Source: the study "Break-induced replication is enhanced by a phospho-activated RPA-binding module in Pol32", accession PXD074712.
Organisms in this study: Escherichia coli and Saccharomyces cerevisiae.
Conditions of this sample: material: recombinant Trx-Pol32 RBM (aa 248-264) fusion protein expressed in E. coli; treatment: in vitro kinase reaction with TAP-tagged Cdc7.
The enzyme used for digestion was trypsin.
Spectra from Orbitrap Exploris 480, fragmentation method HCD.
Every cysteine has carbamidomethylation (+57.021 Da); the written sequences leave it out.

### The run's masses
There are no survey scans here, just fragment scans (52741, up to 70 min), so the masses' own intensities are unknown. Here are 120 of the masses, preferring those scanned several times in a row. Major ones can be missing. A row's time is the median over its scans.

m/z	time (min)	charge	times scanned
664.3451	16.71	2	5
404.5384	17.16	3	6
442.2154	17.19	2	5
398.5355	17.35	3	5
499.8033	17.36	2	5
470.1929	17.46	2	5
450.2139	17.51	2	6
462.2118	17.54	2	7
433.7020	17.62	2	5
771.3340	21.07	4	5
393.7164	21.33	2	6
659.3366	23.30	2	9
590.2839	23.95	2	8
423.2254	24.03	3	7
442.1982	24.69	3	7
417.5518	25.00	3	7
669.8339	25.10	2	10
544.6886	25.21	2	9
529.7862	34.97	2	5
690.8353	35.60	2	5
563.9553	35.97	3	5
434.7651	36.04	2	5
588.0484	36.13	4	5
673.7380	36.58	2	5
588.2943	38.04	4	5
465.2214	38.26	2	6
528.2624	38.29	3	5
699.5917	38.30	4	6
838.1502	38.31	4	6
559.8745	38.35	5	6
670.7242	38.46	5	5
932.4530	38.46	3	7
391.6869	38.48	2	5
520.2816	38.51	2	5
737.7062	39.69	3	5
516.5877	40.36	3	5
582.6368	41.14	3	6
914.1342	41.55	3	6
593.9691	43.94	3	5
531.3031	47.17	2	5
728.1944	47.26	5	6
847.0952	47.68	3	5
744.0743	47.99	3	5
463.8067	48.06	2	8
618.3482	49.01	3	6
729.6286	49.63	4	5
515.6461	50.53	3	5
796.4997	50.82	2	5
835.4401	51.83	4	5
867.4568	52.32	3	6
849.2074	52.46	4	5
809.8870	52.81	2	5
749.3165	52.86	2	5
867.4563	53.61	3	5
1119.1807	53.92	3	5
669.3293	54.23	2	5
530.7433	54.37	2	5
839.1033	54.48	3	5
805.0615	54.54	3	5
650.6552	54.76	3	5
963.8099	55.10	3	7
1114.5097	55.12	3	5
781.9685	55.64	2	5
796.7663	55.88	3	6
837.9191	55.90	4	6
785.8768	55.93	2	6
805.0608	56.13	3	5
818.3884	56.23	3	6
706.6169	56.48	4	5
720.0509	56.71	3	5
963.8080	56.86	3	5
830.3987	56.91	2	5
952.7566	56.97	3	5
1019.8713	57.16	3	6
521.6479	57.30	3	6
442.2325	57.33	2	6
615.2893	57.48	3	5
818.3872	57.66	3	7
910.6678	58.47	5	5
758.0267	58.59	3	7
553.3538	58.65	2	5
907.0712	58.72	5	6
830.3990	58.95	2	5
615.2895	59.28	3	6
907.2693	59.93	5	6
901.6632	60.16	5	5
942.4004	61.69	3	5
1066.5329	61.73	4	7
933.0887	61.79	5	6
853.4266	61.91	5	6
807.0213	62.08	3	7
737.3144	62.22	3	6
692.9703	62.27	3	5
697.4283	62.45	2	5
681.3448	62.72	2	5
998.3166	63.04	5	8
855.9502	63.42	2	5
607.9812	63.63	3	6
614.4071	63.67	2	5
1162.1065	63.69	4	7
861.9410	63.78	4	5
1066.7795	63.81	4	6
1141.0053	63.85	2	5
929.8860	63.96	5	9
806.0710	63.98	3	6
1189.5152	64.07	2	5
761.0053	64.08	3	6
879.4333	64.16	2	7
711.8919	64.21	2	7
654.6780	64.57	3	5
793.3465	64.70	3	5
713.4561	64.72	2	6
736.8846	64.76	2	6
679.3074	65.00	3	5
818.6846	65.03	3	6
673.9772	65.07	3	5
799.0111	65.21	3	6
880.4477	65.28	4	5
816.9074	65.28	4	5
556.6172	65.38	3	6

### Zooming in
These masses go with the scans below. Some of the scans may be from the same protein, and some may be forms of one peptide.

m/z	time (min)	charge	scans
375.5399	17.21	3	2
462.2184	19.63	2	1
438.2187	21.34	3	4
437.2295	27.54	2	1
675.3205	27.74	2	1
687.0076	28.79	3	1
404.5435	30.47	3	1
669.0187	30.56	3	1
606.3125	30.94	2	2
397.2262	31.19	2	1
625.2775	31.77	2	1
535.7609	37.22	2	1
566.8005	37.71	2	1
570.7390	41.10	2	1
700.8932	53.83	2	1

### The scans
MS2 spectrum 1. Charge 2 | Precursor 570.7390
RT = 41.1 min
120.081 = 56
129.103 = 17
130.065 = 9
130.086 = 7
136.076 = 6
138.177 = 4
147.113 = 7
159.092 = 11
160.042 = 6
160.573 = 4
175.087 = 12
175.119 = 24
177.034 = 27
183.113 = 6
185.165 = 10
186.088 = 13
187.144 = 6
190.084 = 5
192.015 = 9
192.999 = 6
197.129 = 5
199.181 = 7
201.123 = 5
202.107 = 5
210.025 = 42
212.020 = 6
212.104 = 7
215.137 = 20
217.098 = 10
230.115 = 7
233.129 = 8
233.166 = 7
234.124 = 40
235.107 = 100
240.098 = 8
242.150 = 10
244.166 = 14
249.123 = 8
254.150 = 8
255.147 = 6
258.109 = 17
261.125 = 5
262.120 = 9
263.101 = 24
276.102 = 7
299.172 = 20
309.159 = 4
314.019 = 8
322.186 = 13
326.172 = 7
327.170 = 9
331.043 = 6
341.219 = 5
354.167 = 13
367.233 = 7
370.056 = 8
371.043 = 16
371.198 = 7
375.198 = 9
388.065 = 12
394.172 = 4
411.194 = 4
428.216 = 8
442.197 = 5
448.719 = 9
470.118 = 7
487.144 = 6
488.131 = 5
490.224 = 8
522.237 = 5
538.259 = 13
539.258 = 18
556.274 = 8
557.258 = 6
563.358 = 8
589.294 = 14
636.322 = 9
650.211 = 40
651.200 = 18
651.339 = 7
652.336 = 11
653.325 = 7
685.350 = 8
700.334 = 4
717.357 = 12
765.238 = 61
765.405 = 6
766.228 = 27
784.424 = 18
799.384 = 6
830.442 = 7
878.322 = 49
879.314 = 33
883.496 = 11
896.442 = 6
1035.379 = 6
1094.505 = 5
Best candidate: no peptide assigned
Part of the spectrum fits: KGDEIAAVVLQVDAER (3+, m/z 571.64): y1 175.119, y3 375.198, y4 490.224, y5 589.294, b7 685.350, y6 717.357, b8 784.424, y7 830.442

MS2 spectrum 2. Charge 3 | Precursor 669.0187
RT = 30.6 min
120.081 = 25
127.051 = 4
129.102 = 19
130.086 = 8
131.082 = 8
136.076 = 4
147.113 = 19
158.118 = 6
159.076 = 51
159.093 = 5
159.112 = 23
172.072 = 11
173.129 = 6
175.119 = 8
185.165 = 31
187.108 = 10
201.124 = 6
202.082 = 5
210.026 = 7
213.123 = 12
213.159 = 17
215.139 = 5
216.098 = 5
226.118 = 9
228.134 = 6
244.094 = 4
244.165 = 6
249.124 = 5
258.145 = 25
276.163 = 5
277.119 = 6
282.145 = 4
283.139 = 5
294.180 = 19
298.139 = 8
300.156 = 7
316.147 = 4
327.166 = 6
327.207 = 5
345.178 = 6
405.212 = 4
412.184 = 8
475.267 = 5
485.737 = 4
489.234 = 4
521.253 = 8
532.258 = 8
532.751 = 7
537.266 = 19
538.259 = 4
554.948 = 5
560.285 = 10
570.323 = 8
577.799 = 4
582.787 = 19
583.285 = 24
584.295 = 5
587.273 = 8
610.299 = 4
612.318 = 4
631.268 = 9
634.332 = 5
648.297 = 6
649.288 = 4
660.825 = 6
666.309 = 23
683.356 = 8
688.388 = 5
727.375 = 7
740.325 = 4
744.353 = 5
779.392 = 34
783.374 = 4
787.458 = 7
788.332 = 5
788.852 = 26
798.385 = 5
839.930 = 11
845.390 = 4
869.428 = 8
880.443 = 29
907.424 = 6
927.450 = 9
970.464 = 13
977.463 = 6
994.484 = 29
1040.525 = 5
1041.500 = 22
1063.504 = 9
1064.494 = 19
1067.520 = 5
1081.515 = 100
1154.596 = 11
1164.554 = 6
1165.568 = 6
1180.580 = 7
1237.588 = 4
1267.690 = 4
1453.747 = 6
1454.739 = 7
Best candidate: VINPQGEIIATADAHQATR (confidence 99%)
Peaks accounted for:
175.119: y1
185.165: a2
213.159: b2
276.163: y2
327.207: b3
475.267: y4
485.737: y9 2+
521.253: y10 2+
560.285: y16 3+
577.799: y11 2+
612.318: y5
634.332: y12 2+
683.356: y6
727.375: y14 2+
798.385: y7
839.930: y16 2+
869.428: y8
970.464: y9
1041.500: y10
1154.596: y11
1267.690: y12
1453.747: y14
1454.739: y14 isotope
Likely also present: TGVSNTLENEFK (2+, m/z 669.83): y1 147.113, b2 159.076, b3 258.145, y2 294.180, b4 345.178, y4 537.266, y5 666.309, y6 779.392, y7 880.443, y8 994.484, y9 1081.515, y10 1180.580

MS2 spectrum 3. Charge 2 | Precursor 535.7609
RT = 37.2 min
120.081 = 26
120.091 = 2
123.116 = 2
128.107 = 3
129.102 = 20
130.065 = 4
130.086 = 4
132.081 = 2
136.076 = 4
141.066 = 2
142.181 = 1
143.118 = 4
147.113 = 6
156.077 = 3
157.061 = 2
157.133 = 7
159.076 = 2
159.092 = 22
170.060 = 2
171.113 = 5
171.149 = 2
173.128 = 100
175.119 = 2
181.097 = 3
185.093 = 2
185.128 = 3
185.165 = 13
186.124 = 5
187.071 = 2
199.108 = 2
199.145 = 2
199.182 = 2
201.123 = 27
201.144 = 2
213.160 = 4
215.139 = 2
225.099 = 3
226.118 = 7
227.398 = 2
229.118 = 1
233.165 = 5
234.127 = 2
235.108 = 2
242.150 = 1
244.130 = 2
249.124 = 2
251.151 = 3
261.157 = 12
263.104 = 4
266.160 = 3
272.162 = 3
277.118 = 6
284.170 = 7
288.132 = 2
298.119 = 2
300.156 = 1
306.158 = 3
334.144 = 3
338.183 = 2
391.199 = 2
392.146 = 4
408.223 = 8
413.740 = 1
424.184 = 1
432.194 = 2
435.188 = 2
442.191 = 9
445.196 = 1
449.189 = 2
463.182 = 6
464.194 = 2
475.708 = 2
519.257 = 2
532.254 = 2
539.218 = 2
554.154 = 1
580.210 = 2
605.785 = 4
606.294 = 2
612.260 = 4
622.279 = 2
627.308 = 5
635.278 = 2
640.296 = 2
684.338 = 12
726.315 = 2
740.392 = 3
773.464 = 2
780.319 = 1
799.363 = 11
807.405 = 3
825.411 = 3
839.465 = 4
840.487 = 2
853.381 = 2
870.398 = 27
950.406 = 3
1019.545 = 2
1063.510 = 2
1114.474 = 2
Best candidate: SLADFEFNK (confidence 90%)
Peaks accounted for:
120.081: F immonium
129.102: y1-H2O
130.086: y1-NH3
147.113: y1
157.133: int. LA-CO
159.076: int. AD-CO
173.128: a2
185.128: int. LA
187.071: int. AD
201.123: b2
235.108: int. DF-CO
244.130: y2-NH3
249.124: int. FE-CO
261.157: y2
263.104: int. DF
272.162: b3
277.118: int. FE
300.156: int. LAD
391.199: y3-NH3
392.146: int. DFE
408.223: y3
424.184: int. FEF
463.182: int. ADFE
519.257: y4-H2O
539.218: int. DFEF
684.338: y5
799.363: y6
853.381: y7-NH3
870.398: y7

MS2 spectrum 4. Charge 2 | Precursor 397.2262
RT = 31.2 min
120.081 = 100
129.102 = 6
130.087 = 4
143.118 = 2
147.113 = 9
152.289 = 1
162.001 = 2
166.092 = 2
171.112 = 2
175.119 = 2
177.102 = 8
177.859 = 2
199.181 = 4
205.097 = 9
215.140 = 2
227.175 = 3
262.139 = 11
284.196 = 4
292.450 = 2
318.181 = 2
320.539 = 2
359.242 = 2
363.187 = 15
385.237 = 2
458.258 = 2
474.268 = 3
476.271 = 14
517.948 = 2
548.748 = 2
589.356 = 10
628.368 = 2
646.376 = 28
Best candidate: FGLLTDK (confidence 99%)
Peaks accounted for:
120.081: F immonium
129.102: y1-H2O
130.087: y1-NH3
143.118: int. GL-CO
147.113: y1
171.112: int. GL
177.102: a2
199.181: int. LL-CO
205.097: b2
215.140: int. LT
227.175: int. LL
262.139: y2
284.196: int. GLL
318.181: b3
363.187: y3
458.258: y4-H2O
476.271: y4
589.356: y5
628.368: y6-H2O
646.376: y6

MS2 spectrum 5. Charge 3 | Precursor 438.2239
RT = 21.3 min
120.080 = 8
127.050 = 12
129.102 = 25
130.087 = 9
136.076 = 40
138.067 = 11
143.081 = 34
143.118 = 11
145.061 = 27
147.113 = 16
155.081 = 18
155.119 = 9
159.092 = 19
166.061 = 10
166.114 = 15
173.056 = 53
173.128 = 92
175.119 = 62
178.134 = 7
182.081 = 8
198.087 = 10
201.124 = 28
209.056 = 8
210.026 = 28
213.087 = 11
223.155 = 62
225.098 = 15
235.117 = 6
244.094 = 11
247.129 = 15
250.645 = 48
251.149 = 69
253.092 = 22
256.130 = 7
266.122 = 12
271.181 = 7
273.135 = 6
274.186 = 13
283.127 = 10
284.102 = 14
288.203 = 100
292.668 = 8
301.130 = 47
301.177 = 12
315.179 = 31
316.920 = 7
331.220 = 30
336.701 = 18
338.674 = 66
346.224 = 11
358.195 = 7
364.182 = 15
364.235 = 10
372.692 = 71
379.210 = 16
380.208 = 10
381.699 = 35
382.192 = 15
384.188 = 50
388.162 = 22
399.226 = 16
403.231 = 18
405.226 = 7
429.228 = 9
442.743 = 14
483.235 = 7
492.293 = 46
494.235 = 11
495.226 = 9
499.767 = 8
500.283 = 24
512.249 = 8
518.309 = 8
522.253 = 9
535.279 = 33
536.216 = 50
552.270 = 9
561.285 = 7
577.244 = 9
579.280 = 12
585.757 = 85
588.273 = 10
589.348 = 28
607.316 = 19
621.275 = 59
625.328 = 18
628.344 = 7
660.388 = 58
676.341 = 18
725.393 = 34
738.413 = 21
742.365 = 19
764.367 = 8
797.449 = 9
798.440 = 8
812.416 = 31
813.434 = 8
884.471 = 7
Best candidate: TVYHSPGAPDIR (confidence 90%)
Peaks accounted for:
136.076: Y immonium
173.128: a2
175.119: y1
201.124: b2
250.645: y4 2+
271.181: y2-NH3
288.203: y2
364.182: b3
388.162: int. YHS
403.231: y3
483.235: b4-H2O
500.283: y4
588.273: b5
628.344: y6
725.393: y7
742.365: b7
812.416: y8
Likely also present: DGAANSHAAIMVR (3+, m/z 438.22): b2 173.056, b3 244.094, y2 274.186, y3 405.226, y4 518.309, y5 589.348, y6 660.388, y7 797.449, y8 884.471

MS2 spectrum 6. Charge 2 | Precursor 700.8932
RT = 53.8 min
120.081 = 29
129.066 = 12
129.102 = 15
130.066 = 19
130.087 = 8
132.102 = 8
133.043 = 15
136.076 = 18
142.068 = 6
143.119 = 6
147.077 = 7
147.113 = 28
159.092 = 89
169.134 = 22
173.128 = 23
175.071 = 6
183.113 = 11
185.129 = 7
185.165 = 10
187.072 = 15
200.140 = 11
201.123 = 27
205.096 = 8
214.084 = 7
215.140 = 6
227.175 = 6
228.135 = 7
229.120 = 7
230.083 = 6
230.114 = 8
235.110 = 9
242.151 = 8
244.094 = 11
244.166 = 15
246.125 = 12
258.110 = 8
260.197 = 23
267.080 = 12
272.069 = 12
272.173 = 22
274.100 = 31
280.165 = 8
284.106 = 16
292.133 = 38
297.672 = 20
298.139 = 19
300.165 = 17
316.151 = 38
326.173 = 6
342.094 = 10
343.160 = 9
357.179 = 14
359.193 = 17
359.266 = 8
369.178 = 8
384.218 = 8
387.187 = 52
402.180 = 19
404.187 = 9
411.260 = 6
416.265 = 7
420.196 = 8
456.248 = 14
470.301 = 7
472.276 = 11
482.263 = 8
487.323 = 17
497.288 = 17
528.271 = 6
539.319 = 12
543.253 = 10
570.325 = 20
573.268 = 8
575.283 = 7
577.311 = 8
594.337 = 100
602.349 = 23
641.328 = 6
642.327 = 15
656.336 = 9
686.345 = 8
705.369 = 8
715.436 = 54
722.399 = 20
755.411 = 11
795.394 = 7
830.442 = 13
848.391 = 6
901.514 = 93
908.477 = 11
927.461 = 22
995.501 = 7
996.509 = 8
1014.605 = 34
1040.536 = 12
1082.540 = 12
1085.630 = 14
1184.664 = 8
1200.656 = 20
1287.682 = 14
Best candidate: LSDALWLDQVLK (confidence 99%)
Peaks accounted for:
129.102: y1-H2O
130.087: y1-NH3
147.113: y1
159.092: W immonium
173.128: a2
183.113: b2-H2O
201.123: b2
260.197: y2
298.139: b3-H2O
316.151: b3
343.160: int. DQV
357.179: int. LDQ
359.193: a4
359.266: y3
369.178: b4-H2O
387.187: b4
456.248: int. LDQV
470.301: y4-NH3
482.263: b5-H2O
487.323: y4
543.253: int. WLDQ
602.349: y5
686.345: b6
715.436: y6
901.514: y7
1014.605: y8
1085.630: y9
1200.656: y10
1287.682: y11
Likely also present: FGLEQVLTQSSWQPPQPR (3+, m/z 700.03): b2 205.096, y2 272.173, b5 575.283, y5 594.337, y7 908.477, y8 995.501, y9 1082.540

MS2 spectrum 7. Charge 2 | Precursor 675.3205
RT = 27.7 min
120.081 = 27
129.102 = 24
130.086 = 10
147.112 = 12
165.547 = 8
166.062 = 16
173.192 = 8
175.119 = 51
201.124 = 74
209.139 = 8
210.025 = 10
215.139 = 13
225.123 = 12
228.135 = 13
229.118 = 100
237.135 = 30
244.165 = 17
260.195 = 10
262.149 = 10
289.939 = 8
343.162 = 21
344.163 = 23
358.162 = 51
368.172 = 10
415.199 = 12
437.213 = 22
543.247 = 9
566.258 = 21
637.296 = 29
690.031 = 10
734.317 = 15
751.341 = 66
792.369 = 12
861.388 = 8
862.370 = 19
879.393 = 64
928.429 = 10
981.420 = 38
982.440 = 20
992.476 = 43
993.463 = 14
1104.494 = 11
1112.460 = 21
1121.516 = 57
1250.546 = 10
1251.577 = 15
Best candidate: VEELQNAEFDR (confidence 99%)
Peaks accounted for:
120.081: F immonium
175.119: y1
201.124: a2
229.118: b2
358.162: b3
437.213: y3
566.258: y4
637.296: y5
734.317: y6-NH3
751.341: y6
861.388: y7-H2O
862.370: y7-NH3
879.393: y7
992.476: y8
1104.494: y9-NH3
1121.516: y9
1250.546: y10

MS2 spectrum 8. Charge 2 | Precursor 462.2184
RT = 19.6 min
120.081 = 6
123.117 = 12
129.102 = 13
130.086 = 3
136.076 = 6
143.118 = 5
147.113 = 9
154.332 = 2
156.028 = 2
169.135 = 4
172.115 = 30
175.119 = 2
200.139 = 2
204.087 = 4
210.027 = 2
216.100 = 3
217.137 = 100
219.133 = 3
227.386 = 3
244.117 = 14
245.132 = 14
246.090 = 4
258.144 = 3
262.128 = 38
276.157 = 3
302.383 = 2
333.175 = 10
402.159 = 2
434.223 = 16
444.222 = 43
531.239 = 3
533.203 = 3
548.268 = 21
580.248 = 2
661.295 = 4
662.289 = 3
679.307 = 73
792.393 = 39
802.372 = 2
Best candidate: MLMNTGEK (confidence 99%)
Peaks accounted for:
129.102: y1-H2O
130.086: y1-NH3
147.113: y1
216.100: int. NT
217.137: a2
245.132: b2
246.090: int. MN
258.144: y2-H2O
276.157: y2
333.175: y3
402.159: int. NTGE
434.223: y4
531.239: y5-NH3
548.268: y5
661.295: y6-H2O
679.307: y6
792.393: y7

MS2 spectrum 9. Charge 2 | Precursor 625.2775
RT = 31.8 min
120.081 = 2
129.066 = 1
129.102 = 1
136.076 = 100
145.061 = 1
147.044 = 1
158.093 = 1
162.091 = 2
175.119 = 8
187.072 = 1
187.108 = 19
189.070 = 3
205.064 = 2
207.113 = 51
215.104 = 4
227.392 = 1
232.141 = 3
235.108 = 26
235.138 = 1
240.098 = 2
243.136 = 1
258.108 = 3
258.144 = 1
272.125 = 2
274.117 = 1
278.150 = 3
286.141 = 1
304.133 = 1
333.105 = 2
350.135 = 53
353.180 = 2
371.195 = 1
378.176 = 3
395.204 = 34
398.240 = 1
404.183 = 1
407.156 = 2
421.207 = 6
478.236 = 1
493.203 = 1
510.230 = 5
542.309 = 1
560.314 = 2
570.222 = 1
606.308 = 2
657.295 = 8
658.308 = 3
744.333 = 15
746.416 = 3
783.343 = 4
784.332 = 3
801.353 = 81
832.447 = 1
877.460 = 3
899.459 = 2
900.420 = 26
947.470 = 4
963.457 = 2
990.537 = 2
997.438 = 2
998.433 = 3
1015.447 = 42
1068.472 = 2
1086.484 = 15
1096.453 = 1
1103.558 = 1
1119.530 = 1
Best candidate: YADVGSFDYGR (confidence 99%)
Peaks accounted for:
120.081: F immonium
136.076: Y immonium
145.061: int. GS
158.093: y1-NH3
175.119: y1
187.072: int. AD
187.108: int. DV-CO
207.113: a2
215.104: int. DV
232.141: y2
235.108: b2
272.125: int. DVG
286.141: int. ADV
350.135: b3
378.176: y3-NH3
395.204: y3
407.156: int. GSFD
493.203: y4-NH3
510.230: y4
657.295: y5
744.333: y6
783.343: y7-H2O
784.332: y7-NH3
801.353: y7
900.420: y8
997.438: y9-H2O
1015.447: y9
1068.472: y10-H2O
1086.484: y10

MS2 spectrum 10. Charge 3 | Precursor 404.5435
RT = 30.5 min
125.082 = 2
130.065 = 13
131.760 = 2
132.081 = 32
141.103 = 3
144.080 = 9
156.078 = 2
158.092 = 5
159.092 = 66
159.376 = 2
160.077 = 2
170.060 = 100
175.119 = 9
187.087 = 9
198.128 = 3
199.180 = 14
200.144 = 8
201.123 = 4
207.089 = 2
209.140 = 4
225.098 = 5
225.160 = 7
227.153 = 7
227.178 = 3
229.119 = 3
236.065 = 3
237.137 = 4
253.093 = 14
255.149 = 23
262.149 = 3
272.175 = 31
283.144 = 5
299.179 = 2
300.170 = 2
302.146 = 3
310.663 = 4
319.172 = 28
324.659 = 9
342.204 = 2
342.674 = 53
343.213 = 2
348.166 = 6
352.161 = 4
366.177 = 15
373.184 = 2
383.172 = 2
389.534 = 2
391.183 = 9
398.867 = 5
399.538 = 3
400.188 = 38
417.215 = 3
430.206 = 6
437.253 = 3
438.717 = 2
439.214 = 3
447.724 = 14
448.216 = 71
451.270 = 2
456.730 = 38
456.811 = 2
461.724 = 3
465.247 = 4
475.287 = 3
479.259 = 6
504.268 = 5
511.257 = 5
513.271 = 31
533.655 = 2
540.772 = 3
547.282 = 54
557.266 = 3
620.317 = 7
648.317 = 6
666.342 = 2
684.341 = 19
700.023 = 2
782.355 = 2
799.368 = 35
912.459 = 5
Best candidate: WILDHVEGSR (confidence 99%)
Peaks accounted for:
158.092: y1-NH3
159.092: W immonium
175.119: y1
201.123: int. LD-CO
225.098: int. DH-CO
229.119: int. LD
253.093: int. DH
262.149: y2
272.175: a2
300.170: b2
302.146: y3-NH3
319.172: y3
342.204: int. ILD
342.674: y6 2+
352.161: int. DHV
366.177: int. LDH
391.183: y7-H2O 2+
398.867: precursor-NH3 3+
400.188: y7 2+
430.206: y4-H2O
447.724: y8-H2O 2+
448.216: y4
456.730: y8 2+
465.247: int. LDHV
479.259: int. ILDH
504.268: y9-H2O 2+
513.271: y9 2+
547.282: y5
684.341: y6
799.368: y7
912.459: y8

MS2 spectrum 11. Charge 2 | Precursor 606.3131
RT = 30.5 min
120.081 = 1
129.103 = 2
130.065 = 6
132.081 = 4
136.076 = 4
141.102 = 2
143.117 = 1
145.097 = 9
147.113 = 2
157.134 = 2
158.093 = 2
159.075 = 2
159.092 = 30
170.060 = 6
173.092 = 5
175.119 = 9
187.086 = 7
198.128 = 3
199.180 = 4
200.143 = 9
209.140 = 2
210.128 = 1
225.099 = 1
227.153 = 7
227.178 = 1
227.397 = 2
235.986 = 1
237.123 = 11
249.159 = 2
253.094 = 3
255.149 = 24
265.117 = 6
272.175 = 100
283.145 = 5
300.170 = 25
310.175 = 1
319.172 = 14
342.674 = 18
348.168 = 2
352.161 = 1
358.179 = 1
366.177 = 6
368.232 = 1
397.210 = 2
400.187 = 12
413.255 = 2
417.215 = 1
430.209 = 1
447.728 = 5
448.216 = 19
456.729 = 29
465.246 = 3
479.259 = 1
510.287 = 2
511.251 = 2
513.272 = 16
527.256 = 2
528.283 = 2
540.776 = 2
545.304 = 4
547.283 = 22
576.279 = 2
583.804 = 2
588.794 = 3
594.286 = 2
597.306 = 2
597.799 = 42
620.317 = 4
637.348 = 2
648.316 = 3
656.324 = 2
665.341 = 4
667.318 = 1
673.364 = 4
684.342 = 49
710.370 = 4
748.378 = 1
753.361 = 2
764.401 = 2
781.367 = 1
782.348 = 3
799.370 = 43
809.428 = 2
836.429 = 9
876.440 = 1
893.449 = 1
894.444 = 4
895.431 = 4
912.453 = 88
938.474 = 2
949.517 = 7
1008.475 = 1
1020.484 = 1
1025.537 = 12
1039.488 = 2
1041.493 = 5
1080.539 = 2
Same neutral mass as scan 10, in a different charge state and at about the same time. The peaks in common include that scan's y5, y6, y6 2+, y7, y7 2+, y8, y8 2+ and y9 2+.
Best candidate: WILDHVEGSR (confidence 99%)
Peaks accounted for:
158.093: y1-NH3
159.092: W immonium
175.119: y1
199.180: int. IL-CO
225.099: int. DH-CO
227.178: int. IL
253.094: int. DH
272.175: a2
300.170: b2
319.172: y3
342.674: y6 2+
352.161: int. DHV
366.177: int. LDH
400.187: y7 2+
413.255: b3
430.209: y4-H2O
447.728: y8-H2O 2+
448.216: y4
456.729: y8 2+
465.246: int. LDHV
479.259: int. ILDH
513.272: y9 2+
528.283: b4
547.283: y5
597.306: precursor-H2O 2+
597.799: precursor-NH3 2+
637.348: a5
665.341: b5
667.318: y6-NH3
684.342: y6
782.348: y7-NH3
799.370: y7
893.449: b7
894.444: y8-H2O
895.431: y8-NH3
912.453: y8
1025.537: y9

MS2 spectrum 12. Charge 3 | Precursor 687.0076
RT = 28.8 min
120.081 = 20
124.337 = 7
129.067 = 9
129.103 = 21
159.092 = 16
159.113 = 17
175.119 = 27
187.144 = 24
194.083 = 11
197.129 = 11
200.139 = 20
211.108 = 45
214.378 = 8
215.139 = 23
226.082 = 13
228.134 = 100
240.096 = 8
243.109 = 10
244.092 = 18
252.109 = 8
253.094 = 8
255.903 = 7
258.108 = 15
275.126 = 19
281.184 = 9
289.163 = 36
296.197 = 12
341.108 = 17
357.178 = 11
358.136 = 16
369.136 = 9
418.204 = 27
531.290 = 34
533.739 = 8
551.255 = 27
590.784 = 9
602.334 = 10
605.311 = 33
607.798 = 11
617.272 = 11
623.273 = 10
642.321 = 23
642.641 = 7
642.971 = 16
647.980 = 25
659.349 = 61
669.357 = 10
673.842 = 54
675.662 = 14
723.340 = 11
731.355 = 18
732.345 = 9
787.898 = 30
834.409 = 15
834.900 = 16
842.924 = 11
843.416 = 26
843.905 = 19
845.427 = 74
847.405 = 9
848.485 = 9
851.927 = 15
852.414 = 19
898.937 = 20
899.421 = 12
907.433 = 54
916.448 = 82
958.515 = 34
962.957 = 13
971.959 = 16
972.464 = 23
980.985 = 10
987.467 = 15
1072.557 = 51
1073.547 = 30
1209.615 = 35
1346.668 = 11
Best candidate: VQEQLDHHNLWQLENR (confidence 99%)
Peaks accounted for:
159.092: W immonium
175.119: y1
200.139: a2
211.108: b2-NH3
226.082: int. EN-H2O
228.134: b2
240.096: int. QE-H2O
244.092: int. EN
252.109: int. HN
253.094: int. DH
258.108: int. QE
275.126: int. HH
289.163: y2
357.178: b3
418.204: y3
531.290: y4
551.255: b9 2+
605.311: y9 2+
607.798: b10 2+
642.321: y5-NH3
659.349: y5
673.842: y10 2+
731.355: y11 2+
787.898: y12 2+
842.924: y13-H2O 2+
843.416: y13-NH3 2+
845.427: y6
851.927: y13 2+
916.448: y14 2+
958.515: y7
971.959: y15-NH3 2+
972.464: y15-NH3 2+ isotope
987.467: b8
1072.557: y8
1209.615: y9
1346.668: y10

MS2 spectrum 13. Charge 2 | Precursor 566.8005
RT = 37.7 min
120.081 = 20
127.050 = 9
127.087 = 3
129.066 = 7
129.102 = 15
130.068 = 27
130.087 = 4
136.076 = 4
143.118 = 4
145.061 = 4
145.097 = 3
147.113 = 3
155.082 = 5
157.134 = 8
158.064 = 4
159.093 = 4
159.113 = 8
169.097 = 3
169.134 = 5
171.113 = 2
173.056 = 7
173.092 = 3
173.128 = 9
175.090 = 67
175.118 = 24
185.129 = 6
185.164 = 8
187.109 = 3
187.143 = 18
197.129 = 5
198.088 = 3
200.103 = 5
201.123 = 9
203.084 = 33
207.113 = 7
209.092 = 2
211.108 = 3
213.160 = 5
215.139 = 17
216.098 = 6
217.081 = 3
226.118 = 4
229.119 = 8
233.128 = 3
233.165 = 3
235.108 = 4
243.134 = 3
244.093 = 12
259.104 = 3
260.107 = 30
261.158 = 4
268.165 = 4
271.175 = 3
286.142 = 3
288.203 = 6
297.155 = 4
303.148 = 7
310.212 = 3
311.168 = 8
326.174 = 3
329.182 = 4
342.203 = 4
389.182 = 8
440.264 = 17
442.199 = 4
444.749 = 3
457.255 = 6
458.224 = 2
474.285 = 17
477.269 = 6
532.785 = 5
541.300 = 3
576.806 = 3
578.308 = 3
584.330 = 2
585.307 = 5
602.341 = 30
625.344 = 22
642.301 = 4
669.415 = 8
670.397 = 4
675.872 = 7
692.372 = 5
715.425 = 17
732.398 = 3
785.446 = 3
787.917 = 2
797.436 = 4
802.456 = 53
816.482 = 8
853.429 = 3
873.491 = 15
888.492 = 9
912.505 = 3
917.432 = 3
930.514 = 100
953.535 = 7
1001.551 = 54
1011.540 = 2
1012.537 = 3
Best candidate: MAGASIQWLR (confidence 99%)
Peaks accounted for:
129.066: int. AG
159.093: W immonium
173.128: int. SI-CO
175.090: a2
175.118: y1
198.088: int. GAS-H2O
200.103: int. AGA
201.123: int. SI
203.084: b2
216.098: int. GAS
260.107: b3
271.175: y2-NH3
288.203: y2
311.168: int. SIQ-H2O
329.182: int. SIQ
457.255: y3-NH3
474.285: y3
584.330: y4-H2O
585.307: y4-NH3
602.341: y4
715.425: y5
802.456: y6
873.491: y7
912.505: y8-H2O
930.514: y8
1001.551: y9

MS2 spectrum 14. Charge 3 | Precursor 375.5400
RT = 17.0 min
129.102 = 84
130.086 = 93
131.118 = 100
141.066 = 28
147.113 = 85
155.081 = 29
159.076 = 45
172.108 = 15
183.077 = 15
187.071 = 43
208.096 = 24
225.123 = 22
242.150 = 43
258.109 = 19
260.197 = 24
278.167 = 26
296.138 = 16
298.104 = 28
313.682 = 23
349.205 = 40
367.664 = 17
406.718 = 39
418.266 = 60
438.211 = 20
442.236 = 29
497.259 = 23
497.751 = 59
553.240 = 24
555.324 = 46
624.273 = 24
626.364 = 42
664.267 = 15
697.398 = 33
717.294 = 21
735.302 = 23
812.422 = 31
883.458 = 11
Best candidate: LQADAAHSALK (confidence 99%)
Peaks accounted for:
129.102: y1-H2O
130.086: y1-NH3
141.066: int. SA-H2O
147.113: y1
159.076: int. SA
187.071: int. AD
225.123: b2-NH3
242.150: b2
258.109: int. ADA
260.197: y2
278.167: y5 2+
296.138: int. AHS
313.682: y6 2+
349.205: y7 2+
406.718: y8 2+
418.266: y4
442.236: y9 2+
497.259: y10-H2O 2+
497.751: y10-NH3 2+
555.324: y5
626.364: y6
697.398: y7
812.422: y8
883.458: y9

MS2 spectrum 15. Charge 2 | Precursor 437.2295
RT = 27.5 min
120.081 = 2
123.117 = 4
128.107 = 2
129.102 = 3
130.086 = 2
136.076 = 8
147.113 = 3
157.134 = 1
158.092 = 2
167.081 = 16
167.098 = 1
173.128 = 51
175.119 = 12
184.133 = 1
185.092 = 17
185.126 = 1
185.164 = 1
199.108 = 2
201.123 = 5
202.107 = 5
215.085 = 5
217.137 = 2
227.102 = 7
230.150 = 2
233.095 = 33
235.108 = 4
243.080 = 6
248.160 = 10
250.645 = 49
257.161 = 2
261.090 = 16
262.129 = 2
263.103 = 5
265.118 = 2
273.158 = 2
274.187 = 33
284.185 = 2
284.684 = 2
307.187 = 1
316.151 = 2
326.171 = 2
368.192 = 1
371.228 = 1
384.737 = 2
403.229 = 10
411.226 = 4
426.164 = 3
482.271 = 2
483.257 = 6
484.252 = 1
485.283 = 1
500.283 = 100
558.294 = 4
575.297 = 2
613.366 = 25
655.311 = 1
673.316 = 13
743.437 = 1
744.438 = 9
Best candidate: EMLPEVR (confidence 99%)
Peaks accounted for:
158.092: y1-NH3
175.119: y1
199.108: int. PE-CO
227.102: int. PE
233.095: a2
243.080: b2-H2O
250.645: y4 2+
257.161: y2-NH3
261.090: b2
274.187: y2
307.187: y5 2+
326.171: int. PEV
403.229: y3
482.271: y4-H2O
483.257: y4-NH3
500.283: y4
613.366: y5

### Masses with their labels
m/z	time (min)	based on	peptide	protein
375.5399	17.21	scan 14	LQADAAHSALK	yiaF
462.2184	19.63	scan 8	MLMNTGEK	glpK
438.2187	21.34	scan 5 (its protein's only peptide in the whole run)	TVYHSPGAPDIR	cusS (rests on one peptide)
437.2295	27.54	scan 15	EMLPEVR	glpK
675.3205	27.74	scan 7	VEELQNAEFDR	uup
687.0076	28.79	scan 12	VQEQLDHHNLWQLENR	uup
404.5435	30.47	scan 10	WILDHVEGSR	glpK
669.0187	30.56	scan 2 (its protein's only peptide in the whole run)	VINPQGEIIATADAHQATR	yafV (rests on one peptide)
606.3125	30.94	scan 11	WILDHVEGSR	glpK
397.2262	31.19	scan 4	FGLLTDK	maeA
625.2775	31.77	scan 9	YADVGSFDYGR	ompF
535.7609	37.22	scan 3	SLADFEFNK	ychA
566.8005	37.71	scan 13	MAGASIQWLR	glpK
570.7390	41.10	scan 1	unknown	-
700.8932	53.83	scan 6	LSDALWLDQVLK	ychA

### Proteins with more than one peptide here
- Scans 3 and 6: 2 peptides of UPF0162 protein YchA (ychA, P0AGM6). These scans cover residues 3-11 and 81-92 of its 269 residues.
- Scans 7 and 12: 2 peptides of ATP-binding protein Uup (uup, P43672). These scans cover residues 123-138 and 251-261 of its 635 residues.
- Scans 8, 10, 11, 13 and 15: 4 peptides of Glycerol kinase (glpK, P0A6F4). These scans cover residues 144-153, 213-219, 272-279 and 309-318 of its 502 residues.